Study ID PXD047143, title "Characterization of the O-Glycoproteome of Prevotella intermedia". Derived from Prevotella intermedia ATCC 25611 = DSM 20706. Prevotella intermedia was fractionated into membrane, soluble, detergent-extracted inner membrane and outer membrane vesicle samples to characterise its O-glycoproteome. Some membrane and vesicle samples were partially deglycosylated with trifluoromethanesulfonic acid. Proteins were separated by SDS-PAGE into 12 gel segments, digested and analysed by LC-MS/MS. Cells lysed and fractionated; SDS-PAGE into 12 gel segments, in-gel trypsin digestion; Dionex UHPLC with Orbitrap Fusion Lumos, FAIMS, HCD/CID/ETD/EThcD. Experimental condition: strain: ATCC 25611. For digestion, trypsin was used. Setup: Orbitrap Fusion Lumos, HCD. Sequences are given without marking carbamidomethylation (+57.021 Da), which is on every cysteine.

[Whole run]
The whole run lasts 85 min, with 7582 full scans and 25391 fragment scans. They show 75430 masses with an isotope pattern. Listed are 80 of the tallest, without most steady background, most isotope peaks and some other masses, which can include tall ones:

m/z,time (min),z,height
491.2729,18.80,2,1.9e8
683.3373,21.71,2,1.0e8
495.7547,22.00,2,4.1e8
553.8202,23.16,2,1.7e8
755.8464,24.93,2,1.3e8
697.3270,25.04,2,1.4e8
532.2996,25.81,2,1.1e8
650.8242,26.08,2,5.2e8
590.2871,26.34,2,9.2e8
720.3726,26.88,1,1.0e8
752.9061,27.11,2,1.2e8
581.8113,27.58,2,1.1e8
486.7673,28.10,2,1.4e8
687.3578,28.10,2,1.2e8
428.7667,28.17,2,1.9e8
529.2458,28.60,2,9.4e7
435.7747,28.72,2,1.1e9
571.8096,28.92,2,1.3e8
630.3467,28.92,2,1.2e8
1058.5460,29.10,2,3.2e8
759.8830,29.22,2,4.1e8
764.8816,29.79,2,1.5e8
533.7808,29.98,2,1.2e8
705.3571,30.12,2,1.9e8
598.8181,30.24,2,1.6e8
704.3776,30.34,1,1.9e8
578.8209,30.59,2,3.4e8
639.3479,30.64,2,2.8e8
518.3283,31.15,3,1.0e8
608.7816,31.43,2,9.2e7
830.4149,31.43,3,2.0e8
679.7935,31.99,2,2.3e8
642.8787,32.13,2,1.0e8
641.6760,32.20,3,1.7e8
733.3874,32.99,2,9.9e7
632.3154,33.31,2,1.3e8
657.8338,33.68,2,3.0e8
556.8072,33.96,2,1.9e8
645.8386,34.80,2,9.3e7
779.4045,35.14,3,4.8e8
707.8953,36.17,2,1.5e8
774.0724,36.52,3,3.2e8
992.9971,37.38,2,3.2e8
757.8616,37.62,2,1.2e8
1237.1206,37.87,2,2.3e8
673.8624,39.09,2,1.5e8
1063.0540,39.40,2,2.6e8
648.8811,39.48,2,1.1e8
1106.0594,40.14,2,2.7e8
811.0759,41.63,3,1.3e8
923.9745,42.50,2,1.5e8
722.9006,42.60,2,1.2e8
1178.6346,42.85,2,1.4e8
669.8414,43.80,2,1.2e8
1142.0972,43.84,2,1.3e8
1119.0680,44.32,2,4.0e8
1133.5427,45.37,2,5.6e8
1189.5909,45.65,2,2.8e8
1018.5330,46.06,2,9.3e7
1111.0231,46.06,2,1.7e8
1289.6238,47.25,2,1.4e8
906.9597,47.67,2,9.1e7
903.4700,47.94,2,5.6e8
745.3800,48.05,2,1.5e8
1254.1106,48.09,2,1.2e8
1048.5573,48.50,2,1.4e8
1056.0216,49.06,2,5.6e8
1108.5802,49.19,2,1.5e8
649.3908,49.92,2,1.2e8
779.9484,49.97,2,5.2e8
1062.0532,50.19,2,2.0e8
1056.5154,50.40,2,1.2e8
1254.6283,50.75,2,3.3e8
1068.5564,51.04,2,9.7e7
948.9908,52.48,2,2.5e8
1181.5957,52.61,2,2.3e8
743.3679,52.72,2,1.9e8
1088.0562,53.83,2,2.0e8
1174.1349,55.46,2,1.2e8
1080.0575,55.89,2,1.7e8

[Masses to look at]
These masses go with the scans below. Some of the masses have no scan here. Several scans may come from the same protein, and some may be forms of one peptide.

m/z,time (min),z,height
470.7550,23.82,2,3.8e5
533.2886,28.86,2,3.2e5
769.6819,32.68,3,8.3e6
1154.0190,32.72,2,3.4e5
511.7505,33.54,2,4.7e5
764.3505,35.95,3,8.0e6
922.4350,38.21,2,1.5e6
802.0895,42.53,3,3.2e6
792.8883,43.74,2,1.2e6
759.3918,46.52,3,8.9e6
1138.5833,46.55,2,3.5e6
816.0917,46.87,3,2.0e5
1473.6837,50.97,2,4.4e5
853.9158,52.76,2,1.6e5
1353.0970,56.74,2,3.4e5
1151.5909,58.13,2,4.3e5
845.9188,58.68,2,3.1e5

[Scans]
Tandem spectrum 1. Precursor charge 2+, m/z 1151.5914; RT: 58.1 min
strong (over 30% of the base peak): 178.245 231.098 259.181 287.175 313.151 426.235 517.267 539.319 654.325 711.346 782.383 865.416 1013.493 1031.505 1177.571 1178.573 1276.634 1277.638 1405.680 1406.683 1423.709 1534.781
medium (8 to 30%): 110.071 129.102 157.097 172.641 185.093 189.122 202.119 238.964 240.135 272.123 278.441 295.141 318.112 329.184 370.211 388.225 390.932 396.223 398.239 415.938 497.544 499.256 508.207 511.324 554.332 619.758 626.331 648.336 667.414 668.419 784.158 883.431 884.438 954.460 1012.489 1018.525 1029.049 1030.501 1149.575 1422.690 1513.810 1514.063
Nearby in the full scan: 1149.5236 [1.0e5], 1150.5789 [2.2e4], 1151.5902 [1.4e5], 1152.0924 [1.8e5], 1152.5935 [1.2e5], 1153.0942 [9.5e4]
Interpretation: [Delta:H(2)C(2)]-FLTEHGATFFVEKPSQLLPD, probability 90%
Source protein: phosphoglycolate phosphatase (CLI71_07920, A0A2A6EF67)
Labelled peaks: y2 at 231.098 | b2 at 287.175 | b3 at 388.225 | b4 at 517.267 | b5 at 654.325 | b6 at 711.346 | b7 at 782.383 | b8 at 883.431 | b9 at 1030.501 | b10 at 1177.571 | b11 at 1276.634 | b12 at 1405.680 | b3-H2O at 370.211 | b4-H2O at 499.256 | b8-H2O at 865.416 | b9-H2O at 1012.489 | a2 at 259.181 | a5 at 626.331 | a10 at 1149.575 | int(PSQ-H2O) at 295.141 | int(PSQ) at 313.151 | int(SQL) at 329.184 | int(PSQL) at 426.235 | int(PSQLL) at 539.319 | immonium H at 110.071 | b10 isotope at 1178.573 | b11 isotope at 1277.638 | b12 isotope at 1406.683

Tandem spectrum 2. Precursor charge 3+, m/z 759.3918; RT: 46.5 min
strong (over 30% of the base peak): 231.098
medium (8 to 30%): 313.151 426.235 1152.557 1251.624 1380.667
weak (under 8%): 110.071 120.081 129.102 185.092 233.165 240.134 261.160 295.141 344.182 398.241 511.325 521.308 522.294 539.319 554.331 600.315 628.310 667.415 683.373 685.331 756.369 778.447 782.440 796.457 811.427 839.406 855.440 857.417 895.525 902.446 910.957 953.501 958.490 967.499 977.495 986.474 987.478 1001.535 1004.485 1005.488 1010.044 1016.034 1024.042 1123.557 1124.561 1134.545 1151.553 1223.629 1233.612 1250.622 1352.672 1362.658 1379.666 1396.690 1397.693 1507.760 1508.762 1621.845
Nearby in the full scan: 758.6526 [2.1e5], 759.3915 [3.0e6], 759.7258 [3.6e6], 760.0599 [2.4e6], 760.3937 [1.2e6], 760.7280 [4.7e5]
Relative to scan 1, the neutral mass is about 26.01 Da lighter. Shared peaks include that scan's y2. Shifted by that mass: that scan's b2 to 261.160, b5 to 628.310, b6 to 685.331, b7 to 756.369, b8 to 857.417.
Interpretation: FLTEHGATFFVEKPSQLLPD, probability 99%
Source protein: phosphoglycolate phosphatase (CLI71_07920, A0A2A6EF67)
Labelled peaks: y2 at 231.098 | y3 at 344.182 | b2 at 261.160 | b5 at 628.310 | b6 at 685.331 | b7 at 756.369 | b8 at 857.417 | b9 at 1004.485 | b10 at 1151.553 | b11 at 1250.622 | b12 at 1379.666 | b13 at 1507.760 | b8-H2O at 839.406 | b9-H2O at 986.474 | b17-NH3 2+ at 958.490 | a2 at 233.165 | a5 at 600.315 | a10 at 1123.557 | int(PS) at 185.092 | int(PSQ-H2O) at 295.141 | int(PSQ) at 313.151 | int(PSQL) at 426.235 | int(PSQLL) at 539.319 | immonium H at 110.071 | immonium F at 120.081 | b9-H2O isotope at 987.478 | b9 isotope at 1005.488

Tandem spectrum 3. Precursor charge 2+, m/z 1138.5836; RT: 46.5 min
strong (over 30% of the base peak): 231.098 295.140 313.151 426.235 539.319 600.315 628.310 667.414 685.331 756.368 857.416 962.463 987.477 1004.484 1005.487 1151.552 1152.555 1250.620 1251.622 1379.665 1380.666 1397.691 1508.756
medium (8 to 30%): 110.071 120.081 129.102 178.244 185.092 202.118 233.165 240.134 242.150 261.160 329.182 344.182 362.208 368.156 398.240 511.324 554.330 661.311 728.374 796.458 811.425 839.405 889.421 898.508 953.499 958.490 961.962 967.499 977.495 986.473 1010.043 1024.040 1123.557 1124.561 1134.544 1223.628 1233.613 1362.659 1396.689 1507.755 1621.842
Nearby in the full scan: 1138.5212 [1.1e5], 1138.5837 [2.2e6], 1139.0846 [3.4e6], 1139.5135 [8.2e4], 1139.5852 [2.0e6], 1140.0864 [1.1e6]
The same neutral mass as scan 2, at another charge and at about the same time. Shared peaks include that scan's b8, b9, b10, b11, b12, b13, y2 and y3.
Interpretation: FLTEHGATFFVEKPSQLLPD, probability 99%
Source protein: phosphoglycolate phosphatase (CLI71_07920, A0A2A6EF67)
Labelled peaks: y2 at 231.098 | y3 at 344.182 | b2 at 261.160 | b3 at 362.208 | b5 at 628.310 | b6 at 685.331 | b7 at 756.368 | b8 at 857.416 | b9 at 1004.484 | b10 at 1151.552 | b11 at 1250.620 | b12 at 1379.665 | b13 at 1507.755 | b8-H2O at 839.405 | b9-H2O at 986.473 | b17-NH3 2+ at 958.490 | a2 at 233.165 | a5 at 600.315 | a7 at 728.374 | a10 at 1123.557 | int(PSQ-H2O) at 295.140 | int(PSQ) at 313.151 | int(SQL) at 329.182 | int(TEH) at 368.156 | int(PSQL) at 426.235 | int(PSQLL) at 539.319 | immonium H at 110.071 | immonium F at 120.081 | b9-H2O isotope at 987.477 | b9 isotope at 1005.487 | a10 isotope at 1124.561

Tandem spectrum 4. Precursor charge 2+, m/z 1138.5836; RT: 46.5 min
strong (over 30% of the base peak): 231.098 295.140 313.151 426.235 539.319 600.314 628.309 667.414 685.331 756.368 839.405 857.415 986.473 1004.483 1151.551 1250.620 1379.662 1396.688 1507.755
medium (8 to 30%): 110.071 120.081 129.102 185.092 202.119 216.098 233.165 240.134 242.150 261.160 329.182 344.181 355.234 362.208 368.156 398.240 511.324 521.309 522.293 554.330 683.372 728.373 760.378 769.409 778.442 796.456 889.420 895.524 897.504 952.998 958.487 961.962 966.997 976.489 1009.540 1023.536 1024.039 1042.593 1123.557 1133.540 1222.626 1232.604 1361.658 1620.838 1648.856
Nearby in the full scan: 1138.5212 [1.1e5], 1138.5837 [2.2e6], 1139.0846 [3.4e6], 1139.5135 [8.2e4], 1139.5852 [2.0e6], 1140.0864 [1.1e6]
Same precursor as scan 3 and at about the same time. Shared peaks include scan 3's b8, b9, b10, b11, b12, b13, y2 and y3.
Interpretation: FLTEHGATFFVEKPSQLLPD, probability 99%
Source protein: phosphoglycolate phosphatase (CLI71_07920, A0A2A6EF67)
Labelled peaks: y2 at 231.098 | y3 at 344.181 | y7 at 769.409 | y8 at 897.504 | y15 at 1648.856 | b2 at 261.160 | b3 at 362.208 | b5 at 628.309 | b6 at 685.331 | b7 at 756.368 | b8 at 857.415 | b9 at 1004.483 | b10 at 1151.551 | b11 at 1250.620 | b12 at 1379.662 | b13 at 1507.755 | b17 2+ at 966.997 | b18 2+ at 1023.536 | b8-H2O at 839.405 | b9-H2O at 986.473 | b10-H2O at 1133.540 | b11-H2O at 1232.604 | b12-H2O at 1361.658 | b17-NH3 2+ at 958.487 | a2 at 233.165 | a5 at 600.314 | a7 at 728.373 | a9 at 976.489 | a10 at 1123.557 | a11 at 1222.626 | int(PS) at 185.092 | int(SQ) at 216.098 | int(QL) at 242.150 | int(PSQ-H2O) at 295.140 | int(PSQ) at 313.151 | int(SQL) at 329.182 | int(QLL) at 355.234 | int(TEH) at 368.156 | int(PSQL) at 426.235 | int(PSQLL) at 539.319 | immonium H at 110.071 | immonium F at 120.081 | b18 2+ isotope at 1024.039

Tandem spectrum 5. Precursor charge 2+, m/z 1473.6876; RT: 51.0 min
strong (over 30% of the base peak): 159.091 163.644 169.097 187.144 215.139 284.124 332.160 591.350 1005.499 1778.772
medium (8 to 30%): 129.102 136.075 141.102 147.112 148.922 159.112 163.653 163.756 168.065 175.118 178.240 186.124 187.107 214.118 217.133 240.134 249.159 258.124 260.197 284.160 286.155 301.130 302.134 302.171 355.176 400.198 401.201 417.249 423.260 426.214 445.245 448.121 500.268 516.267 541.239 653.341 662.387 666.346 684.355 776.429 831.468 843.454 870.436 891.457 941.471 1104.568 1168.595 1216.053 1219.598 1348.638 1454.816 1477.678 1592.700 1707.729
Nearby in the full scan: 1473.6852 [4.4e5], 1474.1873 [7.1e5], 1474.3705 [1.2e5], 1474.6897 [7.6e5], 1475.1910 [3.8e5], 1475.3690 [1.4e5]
Interpretation: TLSVDPAWANLADDEEDVNDNAPAYIK, probability 99%
Source protein: a variant or close relative of Pyruvate:ferredoxin (Flavodoxin) oxidoreductase (nifJ, A0A2D3L4L9)
Labelled peaks: y1 at 147.112 | y2 at 260.197 | y3 at 423.260 | y5 at 591.350 | y6 at 662.387 | y7 at 776.429 | y8 at 891.457 | y9 at 1005.499 | y10 at 1104.568 | y11 at 1219.598 | y12 at 1348.638 | y13 at 1477.678 | y14 at 1592.700 | y15 at 1707.729 | y16 at 1778.772 | y22 2+ at 1216.053 | b2 at 215.139 | b3 at 302.171 | b5 at 516.267 | b7 at 684.355 | b8 at 870.436 | b9 at 941.471 | b11 at 1168.595 | y1-H2O at 129.102 | b3-H2O at 284.160 | b7-H2O at 666.346 | a2 at 187.144 | int(PA-CO) at 141.102 | int(SV-CO) at 159.112 | int(PA) at 169.097 | int(VN-CO) at 186.124 | int(SV) at 187.107 | int(VN) at 214.118 | int(APA) at 240.134 | int(AW) at 258.124 | int(DPA) at 284.124 | int(SVD) at 302.134 | int(PAY) at 332.160 | int(PAW) at 355.176 | int(PAWA) at 426.214 | int(PAYI) at 445.245 | int(PAWANL) at 653.341 | immonium Y at 136.075 | immonium W at 159.091

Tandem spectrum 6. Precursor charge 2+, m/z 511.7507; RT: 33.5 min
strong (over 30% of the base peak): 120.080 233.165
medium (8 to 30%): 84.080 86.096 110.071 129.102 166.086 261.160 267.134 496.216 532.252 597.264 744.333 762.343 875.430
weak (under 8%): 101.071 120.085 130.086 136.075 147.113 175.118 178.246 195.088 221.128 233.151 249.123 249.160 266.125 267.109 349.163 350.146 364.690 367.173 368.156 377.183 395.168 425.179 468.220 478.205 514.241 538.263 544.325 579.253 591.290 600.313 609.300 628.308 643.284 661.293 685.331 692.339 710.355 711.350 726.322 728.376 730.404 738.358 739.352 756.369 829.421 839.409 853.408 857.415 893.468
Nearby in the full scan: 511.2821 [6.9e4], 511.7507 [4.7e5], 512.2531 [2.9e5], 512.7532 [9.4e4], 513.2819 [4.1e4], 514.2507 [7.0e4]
Relative to scan 3, the neutral mass is about 1253.67 Da lighter. The peaks in common include scan 3's b2, b5, b6, b7 and b8.
Interpretation: FLTEHGATF, probability 99%
Source protein: phosphoglycolate phosphatase (CLI71_07920, A0A2A6EF67)
Labelled peaks: y1 at 166.086 | y2 at 267.134 | y5 at 532.252 | y6 at 661.293 | y7 at 762.343 | y8 at 875.430 | b2 at 261.160 | b5 at 628.308 | b6 at 685.331 | b7 at 756.369 | b8 at 857.415 | y2-H2O at 249.123 | y4-H2O at 377.183 | y5-H2O at 514.241 | y6-H2O at 643.284 | y7-H2O at 744.333 | b7-H2O at 738.358 | b8-H2O at 839.409 | a2 at 233.165 | a5 at 600.313 | a7 at 728.376 | a8 at 829.421 | int(HG) at 195.088 | int(HGA) at 266.125 | int(EH) at 267.109 | int(TEH-H2O) at 350.146 | int(HGAT) at 367.173 | int(TEH) at 368.156 | int(EHGA) at 395.168 | int(TEHG) at 425.179 | immonium L/I at 86.096 | immonium H at 110.071 | immonium F at 120.080

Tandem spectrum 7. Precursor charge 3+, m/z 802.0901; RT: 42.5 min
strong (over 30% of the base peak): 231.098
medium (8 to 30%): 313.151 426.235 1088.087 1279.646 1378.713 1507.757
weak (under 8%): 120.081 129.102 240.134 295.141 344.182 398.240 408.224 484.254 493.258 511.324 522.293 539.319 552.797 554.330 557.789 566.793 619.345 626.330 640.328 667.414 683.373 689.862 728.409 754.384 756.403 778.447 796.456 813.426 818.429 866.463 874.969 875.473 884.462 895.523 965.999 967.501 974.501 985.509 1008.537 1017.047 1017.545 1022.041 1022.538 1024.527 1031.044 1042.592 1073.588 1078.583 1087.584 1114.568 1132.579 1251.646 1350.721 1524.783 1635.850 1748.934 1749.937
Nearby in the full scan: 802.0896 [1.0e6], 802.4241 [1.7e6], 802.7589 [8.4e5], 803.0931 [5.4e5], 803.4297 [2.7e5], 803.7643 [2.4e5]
Against scan 2, this peptide measures about 128.09 Da heavier. Recurring here: scan 2's y2 and y3. Moved by the same mass: scan 2's b5 to 756.403 (b6 here), b6 to 813.426 (b7 here), b7 to 884.462 (b8 here), b8 to 985.509 (b9 here), b9 to 1132.579 (b10 here).
Interpretation: KFLTEHGATFFVEKPSQLLPD, probability 99%
Source protein: phosphoglycolate phosphatase (CLI71_07920, A0A2A6EF67)
Labelled peaks: y2 at 231.098 | y3 at 344.182 | b5 at 619.345 | b6 at 756.403 | b7 at 813.426 | b8 at 884.462 | b9 at 985.509 | b9 2+ at 493.258 | b10 at 1132.579 | b10 2+ at 566.793 | b11 at 1279.646 | b11 2+ at 640.328 | b12 at 1378.713 | b12 2+ at 689.862 | b13 at 1507.757 | b13 2+ at 754.384 | b14 at 1635.850 | b14 2+ at 818.429 | b17 2+ at 974.501 | b18 2+ at 1031.044 | b19 2+ at 1087.584 | y9-H2O at 1008.537 | b9-H2O at 967.501 | b9-H2O 2+ at 484.254 | b10-H2O at 1114.568 | b10-H2O 2+ at 557.789 | b18-H2O 2+ at 1022.041 | b18-NH3 2+ at 1022.538 | b19-H2O 2+ at 1078.583 | a6 at 728.409 | a11 at 1251.646 | a12 at 1350.721 | int(PSQ-H2O) at 295.141 | int(PSQ) at 313.151 | int(PSQL) at 426.235 | int(PSQLL) at 539.319 | immonium F at 120.081 | b19 2+ isotope at 1088.087

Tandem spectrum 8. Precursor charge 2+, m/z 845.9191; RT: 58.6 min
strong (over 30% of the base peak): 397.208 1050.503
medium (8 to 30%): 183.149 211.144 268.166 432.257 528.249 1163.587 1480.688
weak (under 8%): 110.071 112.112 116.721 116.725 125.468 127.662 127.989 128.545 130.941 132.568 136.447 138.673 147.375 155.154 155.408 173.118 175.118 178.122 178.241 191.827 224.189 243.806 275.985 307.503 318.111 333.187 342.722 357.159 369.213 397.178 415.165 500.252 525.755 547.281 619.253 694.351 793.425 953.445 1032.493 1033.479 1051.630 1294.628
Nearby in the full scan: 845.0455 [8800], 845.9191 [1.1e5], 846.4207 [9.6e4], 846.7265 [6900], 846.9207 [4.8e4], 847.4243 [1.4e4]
Interpretation: [Delta:H(2)C(2)]-IAGEMLPCVFDVSAR, probability 90%
Source protein: Pyruvate:ferredoxin (Flavodoxin) oxidoreductase (nifJ, A0A2D3L4L9)
Labelled peaks: y1 at 175.118 | y3 at 333.187 | y4 at 432.257 | y5 at 547.281 | y6 at 694.351 | y7 at 793.425 | y8 at 953.445 | y9 at 1050.503 | y9 2+ at 525.755 | y10 at 1163.587 | y11 at 1294.628 | y13 at 1480.688 | b2 at 211.144 | b3 at 268.166 | b4 at 397.208 | b5 at 528.249 | y9-H2O at 1032.493 | y9-NH3 at 1033.479 | a1 at 112.112 | a2 at 183.149 | a4 at 369.213 | a5 at 500.252 | int(GEM) at 318.111 | int(PCV) at 357.159 | int(PCVFD) at 619.253

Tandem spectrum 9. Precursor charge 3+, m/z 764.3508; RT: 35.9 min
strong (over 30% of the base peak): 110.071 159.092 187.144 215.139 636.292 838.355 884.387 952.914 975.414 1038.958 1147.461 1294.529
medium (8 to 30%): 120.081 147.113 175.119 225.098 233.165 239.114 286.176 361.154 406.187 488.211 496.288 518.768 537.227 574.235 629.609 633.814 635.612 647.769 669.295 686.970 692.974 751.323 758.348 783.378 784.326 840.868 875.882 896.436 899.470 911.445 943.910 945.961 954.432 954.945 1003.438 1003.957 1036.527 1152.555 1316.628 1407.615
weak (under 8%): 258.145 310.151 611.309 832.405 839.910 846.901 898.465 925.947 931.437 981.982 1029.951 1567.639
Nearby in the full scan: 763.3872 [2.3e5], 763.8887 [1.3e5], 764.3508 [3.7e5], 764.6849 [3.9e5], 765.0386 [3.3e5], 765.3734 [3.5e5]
Interpretation: TIATHSLCIFGDHSDVMACR, probability 99%
Source protein: Pyruvate:ferredoxin (Flavodoxin) oxidoreductase (nifJ, A0A2D3L4L9)
Labelled peaks: y1 at 175.119 | y3 at 406.187 | y4 at 537.227 | y5 at 636.292 | y6 at 751.323 | y7 at 838.355 | y8 at 975.414 | y8 2+ at 488.211 | y10 at 1147.461 | y10 2+ at 574.235 | y11 at 1294.529 | y11 2+ at 647.769 | y12 at 1407.615 | y13 at 1567.639 | y13 2+ at 784.326 | y14 2+ at 840.868 | y15 2+ at 884.387 | y16 2+ at 952.914 | y17 2+ at 1003.438 | y17 3+ at 669.295 | y18 2+ at 1038.958 | y18 3+ at 692.974 | b2 at 215.139 | b3 at 286.176 | b6 at 611.309 | b12 at 1316.628 | y16-H2O 2+ at 943.910 | y18-H2O 2+ at 1029.951 | a2 at 187.144 | precursor-H2O 3+ at 758.348 | int(HS) at 225.098 | int(TH) at 239.114 | int(ATH) at 310.151 | int(SLC) at 361.154 | immonium H at 110.071 | immonium F at 120.081

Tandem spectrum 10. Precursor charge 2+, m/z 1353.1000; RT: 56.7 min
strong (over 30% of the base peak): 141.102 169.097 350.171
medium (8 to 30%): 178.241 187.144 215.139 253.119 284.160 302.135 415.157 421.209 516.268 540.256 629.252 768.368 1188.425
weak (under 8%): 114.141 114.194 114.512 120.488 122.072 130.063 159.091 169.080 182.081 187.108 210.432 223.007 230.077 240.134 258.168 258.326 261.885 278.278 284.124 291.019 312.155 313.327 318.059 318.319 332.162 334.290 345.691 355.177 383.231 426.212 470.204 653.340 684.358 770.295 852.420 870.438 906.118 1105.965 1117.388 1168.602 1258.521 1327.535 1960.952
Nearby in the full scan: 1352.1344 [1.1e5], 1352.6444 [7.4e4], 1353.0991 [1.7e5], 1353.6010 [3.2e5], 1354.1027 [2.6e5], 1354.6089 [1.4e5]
Against scan 5, the neutral mass is about 241.18 Da lighter. Recurring here: that scan's b2, b5, b7, b8 and b11. Shifted by that mass: scan 5's y3 to 182.081 (y1 here), y5 to 350.171 (y3 here), y6 to 421.209 (y4 here).
Interpretation: TLSVDPAWANLADDEEDVNDNAPAY, probability 90%
Source protein: a variant or close relative of Pyruvate:ferredoxin (Flavodoxin) oxidoreductase (nifJ, A0A2D3L4L9)
Labelled peaks: y1 at 182.081 | y2 at 253.119 | y3 at 350.171 | y4 at 421.209 | b2 at 215.139 | b5 at 516.268 | b7 at 684.358 | b8 at 870.438 | b11 at 1168.602 | y3-H2O at 332.162 | b3-H2O at 284.160 | b4-H2O at 383.231 | b8-H2O at 852.420 | a2 at 187.144 | int(APA) at 240.134 | int(DPA) at 284.124 | int(SVD) at 302.135 | int(VDP) at 312.155 | int(PAW) at 355.177 | int(NDNA) at 415.157 | int(PAWA) at 426.212 | int(DPAW) at 470.204 | int(PAWAN) at 540.256 | int(PAWANL) at 653.340 | immonium W at 159.091

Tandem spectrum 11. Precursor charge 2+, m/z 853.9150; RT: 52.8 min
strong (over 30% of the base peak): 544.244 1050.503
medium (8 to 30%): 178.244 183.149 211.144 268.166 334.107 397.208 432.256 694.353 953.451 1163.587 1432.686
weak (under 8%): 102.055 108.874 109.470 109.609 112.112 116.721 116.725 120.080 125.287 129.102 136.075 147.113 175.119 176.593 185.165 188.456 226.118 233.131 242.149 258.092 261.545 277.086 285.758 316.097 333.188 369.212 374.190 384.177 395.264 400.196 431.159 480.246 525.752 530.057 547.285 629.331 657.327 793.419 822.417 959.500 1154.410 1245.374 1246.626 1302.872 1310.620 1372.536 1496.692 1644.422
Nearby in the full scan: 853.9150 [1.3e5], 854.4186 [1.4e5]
Relative to scan 8, the neutral mass is about 15.99 Da heavier. Shared peaks include that scan's y4, y5, y6, y7, y8, y9, y9 2+ and y10. Shifted by that mass: scan 8's b5 to 544.244, y11 to 1310.620, y13 to 1496.692.
Interpretation: [Delta:H(2)C(2)]-IAGEM[Oxidation]LPCVFDVSAR, probability 90%
Source protein: Pyruvate:ferredoxin (Flavodoxin) oxidoreductase (nifJ, A0A2D3L4L9)
Labelled peaks: y1 at 175.119 | y3 at 333.188 | y4 at 432.256 | y5 at 547.285 | y6 at 694.353 | y7 at 793.419 | y8 at 953.451 | y9 at 1050.503 | y9 2+ at 525.752 | y10 at 1163.587 | y11 at 1310.620 | y13 at 1496.692 | b2 at 211.144 | b3 at 268.166 | b4 at 397.208 | b5 at 544.244 | b6 at 657.327 | y11-CH4SO at 1246.626 | y13-CH4SO at 1432.686 | b5-CH4SO at 480.246 | a1 at 112.112 | a2 at 183.149 | a4 at 369.212 | a6 at 629.331 | int(PC) at 258.092 | int(EM[Oxidation]) at 277.086 | int(GEM[Oxidation]-H2O) at 316.097 | int(GEM[Oxidation]) at 334.107 | immonium E at 102.055 | immonium F at 120.080

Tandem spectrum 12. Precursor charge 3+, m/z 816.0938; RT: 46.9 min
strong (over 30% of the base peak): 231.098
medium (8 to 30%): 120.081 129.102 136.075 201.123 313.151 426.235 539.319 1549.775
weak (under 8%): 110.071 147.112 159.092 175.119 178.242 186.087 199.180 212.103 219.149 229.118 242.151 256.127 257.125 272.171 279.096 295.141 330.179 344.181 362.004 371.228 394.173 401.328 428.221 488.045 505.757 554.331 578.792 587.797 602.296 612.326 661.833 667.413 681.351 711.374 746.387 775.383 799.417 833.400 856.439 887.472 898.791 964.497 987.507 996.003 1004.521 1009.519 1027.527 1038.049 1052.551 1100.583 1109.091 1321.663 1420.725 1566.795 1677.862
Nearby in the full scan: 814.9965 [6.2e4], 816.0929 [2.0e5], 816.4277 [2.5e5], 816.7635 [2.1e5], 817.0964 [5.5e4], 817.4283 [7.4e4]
Interpretation: unknown

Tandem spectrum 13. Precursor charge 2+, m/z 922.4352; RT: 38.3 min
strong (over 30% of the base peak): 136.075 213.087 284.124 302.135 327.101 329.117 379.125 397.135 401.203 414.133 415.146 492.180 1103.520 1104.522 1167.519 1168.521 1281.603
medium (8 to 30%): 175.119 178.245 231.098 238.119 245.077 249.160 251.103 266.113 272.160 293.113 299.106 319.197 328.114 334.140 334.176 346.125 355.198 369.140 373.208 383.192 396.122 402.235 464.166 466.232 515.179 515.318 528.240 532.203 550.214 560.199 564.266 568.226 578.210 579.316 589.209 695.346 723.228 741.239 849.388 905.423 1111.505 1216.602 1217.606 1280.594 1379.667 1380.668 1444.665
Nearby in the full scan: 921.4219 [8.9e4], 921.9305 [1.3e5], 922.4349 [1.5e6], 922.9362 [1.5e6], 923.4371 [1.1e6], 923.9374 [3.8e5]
Interpretation: ETAVYIGDSDVDIM[Oxidation]TAK, probability 99%
Source protein: phosphoglycolate phosphatase (CLI71_07920, A0A2A6EF67)
Labelled peaks: y3 at 319.197 | y4 at 466.232 | y5 at 579.316 | y11 at 1167.519 | y12 at 1280.594 | b2 at 231.098 | b3 at 302.135 | b4 at 401.203 | b5 at 564.266 | y4-CH4SO at 402.235 | y5-CH4SO at 515.318 | y11-CH4SO at 1103.520 | y12-CH4SO at 1216.602 | y13-CH4SO at 1379.667 | b2-H2O at 213.087 | b3-H2O at 284.124 | b4-H2O at 383.192 | a4 at 373.208 | int(TAV) at 272.160 | int(AVY) at 334.176 | immonium Y at 136.075 | y11-CH4SO isotope at 1104.522

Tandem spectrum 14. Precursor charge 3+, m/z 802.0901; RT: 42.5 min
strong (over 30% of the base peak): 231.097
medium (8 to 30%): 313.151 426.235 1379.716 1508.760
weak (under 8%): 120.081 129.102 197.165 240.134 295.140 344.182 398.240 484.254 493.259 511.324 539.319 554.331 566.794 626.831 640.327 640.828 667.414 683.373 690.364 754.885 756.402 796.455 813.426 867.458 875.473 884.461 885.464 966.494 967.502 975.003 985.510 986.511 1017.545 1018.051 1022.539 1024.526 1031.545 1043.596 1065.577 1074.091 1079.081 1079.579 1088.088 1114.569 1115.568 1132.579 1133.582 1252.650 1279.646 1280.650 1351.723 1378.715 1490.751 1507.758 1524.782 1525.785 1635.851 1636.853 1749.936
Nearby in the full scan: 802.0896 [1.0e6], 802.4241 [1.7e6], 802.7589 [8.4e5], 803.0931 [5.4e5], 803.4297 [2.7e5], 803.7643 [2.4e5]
The same precursor as scan 7 and at about the same time. Shared peaks include that scan's b10 2+, b11, b11 2+, b12, b13, b14, y2 and y3.
Interpretation: KFLTEHGATFFVEKPSQLLPD, probability 99%
Source protein: phosphoglycolate phosphatase (CLI71_07920, A0A2A6EF67)
Labelled peaks: y2 at 231.097 | y3 at 344.182 | b6 at 756.402 | b7 at 813.426 | b8 at 884.461 | b9 at 985.510 | b9 2+ at 493.259 | b10 at 1132.579 | b10 2+ at 566.794 | b11 at 1279.646 | b11 2+ at 640.327 | b12 at 1378.715 | b13 at 1507.758 | b14 at 1635.851 | b9-H2O at 967.502 | b9-H2O 2+ at 484.254 | b10-H2O at 1114.569 | b18-NH3 2+ at 1022.539 | b19-NH3 2+ at 1079.081 | int(PSQ-H2O) at 295.140 | int(PSQ) at 313.151 | int(PSQL) at 426.235 | int(PSQLL) at 539.319 | immonium F at 120.081 | b8 isotope at 885.464 | b9 isotope at 986.511 | b19-NH3 2+ isotope at 1079.579 | b10 isotope at 1133.582

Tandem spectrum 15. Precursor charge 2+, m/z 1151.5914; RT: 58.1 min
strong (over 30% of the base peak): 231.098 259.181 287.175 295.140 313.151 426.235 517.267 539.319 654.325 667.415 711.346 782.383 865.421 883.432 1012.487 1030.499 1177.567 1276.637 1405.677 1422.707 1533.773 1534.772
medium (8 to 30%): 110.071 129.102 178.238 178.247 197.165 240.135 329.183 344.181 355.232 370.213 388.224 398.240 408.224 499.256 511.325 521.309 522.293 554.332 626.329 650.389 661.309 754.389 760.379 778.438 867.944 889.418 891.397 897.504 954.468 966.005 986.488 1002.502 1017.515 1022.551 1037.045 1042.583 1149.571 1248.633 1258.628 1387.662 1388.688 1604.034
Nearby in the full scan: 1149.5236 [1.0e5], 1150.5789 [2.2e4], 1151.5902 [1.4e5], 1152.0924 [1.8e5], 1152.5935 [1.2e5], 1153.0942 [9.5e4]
Same precursor as scan 1 and at about the same time. The peaks in common include that scan's b6, b7, b8, b9, b10, b11, b12 and y2.
Interpretation: [Delta:H(2)C(2)]-FLTEHGATFFVEKPSQLLPD, probability 90%
Source protein: phosphoglycolate phosphatase (CLI71_07920, A0A2A6EF67)
Labelled peaks: y2 at 231.098 | y3 at 344.181 | y8 at 897.504 | b2 at 287.175 | b3 at 388.224 | b4 at 517.267 | b5 at 654.325 | b6 at 711.346 | b7 at 782.383 | b8 at 883.432 | b9 at 1030.499 | b10 at 1177.567 | b11 at 1276.637 | b12 at 1405.677 | b13 at 1533.773 | b3-H2O at 370.213 | b4-H2O at 499.256 | b8-H2O at 865.421 | b9-H2O at 1012.487 | b11-H2O at 1258.628 | b12-H2O at 1387.662 | a2 at 259.181 | a5 at 626.329 | a7 at 754.389 | a9 at 1002.502 | a10 at 1149.571 | int(PSQ-H2O) at 295.140 | int(PSQ) at 313.151 | int(SQL) at 329.183 | int(QLL) at 355.232 | int(PSQL) at 426.235 | int(PSQLL) at 539.319 | immonium H at 110.071 | b13 isotope at 1534.772

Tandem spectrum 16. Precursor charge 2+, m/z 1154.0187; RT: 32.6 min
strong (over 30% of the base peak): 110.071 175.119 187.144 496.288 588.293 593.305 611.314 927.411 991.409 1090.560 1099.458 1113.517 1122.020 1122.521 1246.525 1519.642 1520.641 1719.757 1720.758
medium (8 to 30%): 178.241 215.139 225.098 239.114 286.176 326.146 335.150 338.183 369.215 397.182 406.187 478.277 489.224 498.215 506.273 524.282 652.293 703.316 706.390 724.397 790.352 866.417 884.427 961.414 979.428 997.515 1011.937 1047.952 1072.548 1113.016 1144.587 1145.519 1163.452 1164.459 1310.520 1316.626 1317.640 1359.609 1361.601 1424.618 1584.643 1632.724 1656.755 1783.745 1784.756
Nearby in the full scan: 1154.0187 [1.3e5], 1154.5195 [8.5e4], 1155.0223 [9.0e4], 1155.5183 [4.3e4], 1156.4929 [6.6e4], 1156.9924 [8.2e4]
Against scan 9, this peptide measures about 15.99 Da heavier. Recurring here: scan 9's b2, b3, b6, b12, y1 and y3. Moved by the same mass: that scan's y5 to 652.293, y8 to 991.409, y10 to 1163.452, y11 to 1310.520.
Interpretation: TIATHSLCIFGDHSDVM[Oxidation]ACR, probability 99%
Source protein: Pyruvate:ferredoxin (Flavodoxin) oxidoreductase (nifJ, A0A2D3L4L9)
Labelled peaks: y1 at 175.119 | y2 at 335.150 | y3 at 406.187 | y5 at 652.293 | y8 at 991.409 | y10 at 1163.452 | y11 at 1310.520 | y15 at 1783.745 | b2 at 215.139 | b3 at 286.176 | b5 at 524.282 | b6 at 611.314 | b7 at 724.397 | b8 at 884.427 | b9 at 997.515 | b10 at 1144.587 | b12 at 1316.626 | y4-CH4SO at 489.224 | y5-CH4SO at 588.293 | y6-CH4SO at 703.316 | y7-CH4SO at 790.352 | y8-CH4SO at 927.411 | y10-CH4SO at 1099.458 | y11-CH4SO at 1246.525 | y12-CH4SO at 1359.609 | y13-CH4SO at 1519.642 | y14-CH4SO at 1632.724 | y15-CH4SO at 1719.757 | b4-H2O at 369.215 | b5-H2O at 506.273 | b6-H2O at 593.305 | b7-H2O at 706.390 | b8-H2O at 866.417 | a2 at 187.144 | a5 at 496.288 | precursor-CH4SO 2+ at 1122.020 | precursor-NH3 2+ at 1145.519 | int(THS) at 326.146 | int(HSL) at 338.183 | int(ATHS) at 397.182 | int(HSLC) at 498.215 | immonium H at 110.071 | precursor-CH4SO 2+ isotope at 1122.521 | y10 isotope at 1164.459 | b12 isotope at 1317.640 | y13-CH4SO isotope at 1520.641 | y15-CH4SO isotope at 1720.758 | y15 isotope at 1784.756

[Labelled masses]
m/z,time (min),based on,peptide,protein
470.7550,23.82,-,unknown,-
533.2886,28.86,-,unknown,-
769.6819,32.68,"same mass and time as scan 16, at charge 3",TIATHSLCIFGDHSDVM[Oxidation]ACR,nifJ
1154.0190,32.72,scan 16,TIATHSLCIFGDHSDVM[Oxidation]ACR,nifJ
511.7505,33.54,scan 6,FLTEHGATF,phosphoglycolate phosphatase (A0A2A6EF67)
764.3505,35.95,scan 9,TIATHSLCIFGDHSDVMACR,nifJ
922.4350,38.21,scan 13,ETAVYIGDSDVDIM[Oxidation]TAK,phosphoglycolate phosphatase (A0A2A6EF67)
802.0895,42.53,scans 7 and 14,KFLTEHGATFFVEKPSQLLPD,phosphoglycolate phosphatase (A0A2A6EF67)
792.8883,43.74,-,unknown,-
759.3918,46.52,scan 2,FLTEHGATFFVEKPSQLLPD,phosphoglycolate phosphatase (A0A2A6EF67)
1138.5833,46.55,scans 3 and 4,FLTEHGATFFVEKPSQLLPD,phosphoglycolate phosphatase (A0A2A6EF67)
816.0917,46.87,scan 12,unknown,-
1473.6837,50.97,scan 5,TLSVDPAWANLADDEEDVNDNAPAYIK,a variant or close relative of nifJ
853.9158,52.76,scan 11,[Delta:H(2)C(2)]-IAGEM[Oxidation]LPCVFDVSAR,nifJ
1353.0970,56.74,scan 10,TLSVDPAWANLADDEEDVNDNAPAY,a variant or close relative of nifJ
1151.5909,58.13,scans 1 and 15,[Delta:H(2)C(2)]-FLTEHGATFFVEKPSQLLPD,phosphoglycolate phosphatase (A0A2A6EF67)
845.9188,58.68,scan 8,[Delta:H(2)C(2)]-IAGEMLPCVFDVSAR,nifJ

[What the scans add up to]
- Scans 1, 2, 3, 4, 6, 7, 13, 14 and 15: 4 peptides of phosphoglycolate phosphatase (CLI71_07920, A0A2A6EF67). These scans cover residues 161-177 and 194-214 of its 214 residues.
- Scans 5, 8, 9, 10, 11 and 16: 4 peptides of Pyruvate:ferredoxin (Flavodoxin) oxidoreductase (nifJ, A0A2D3L4L9) or of its close relatives.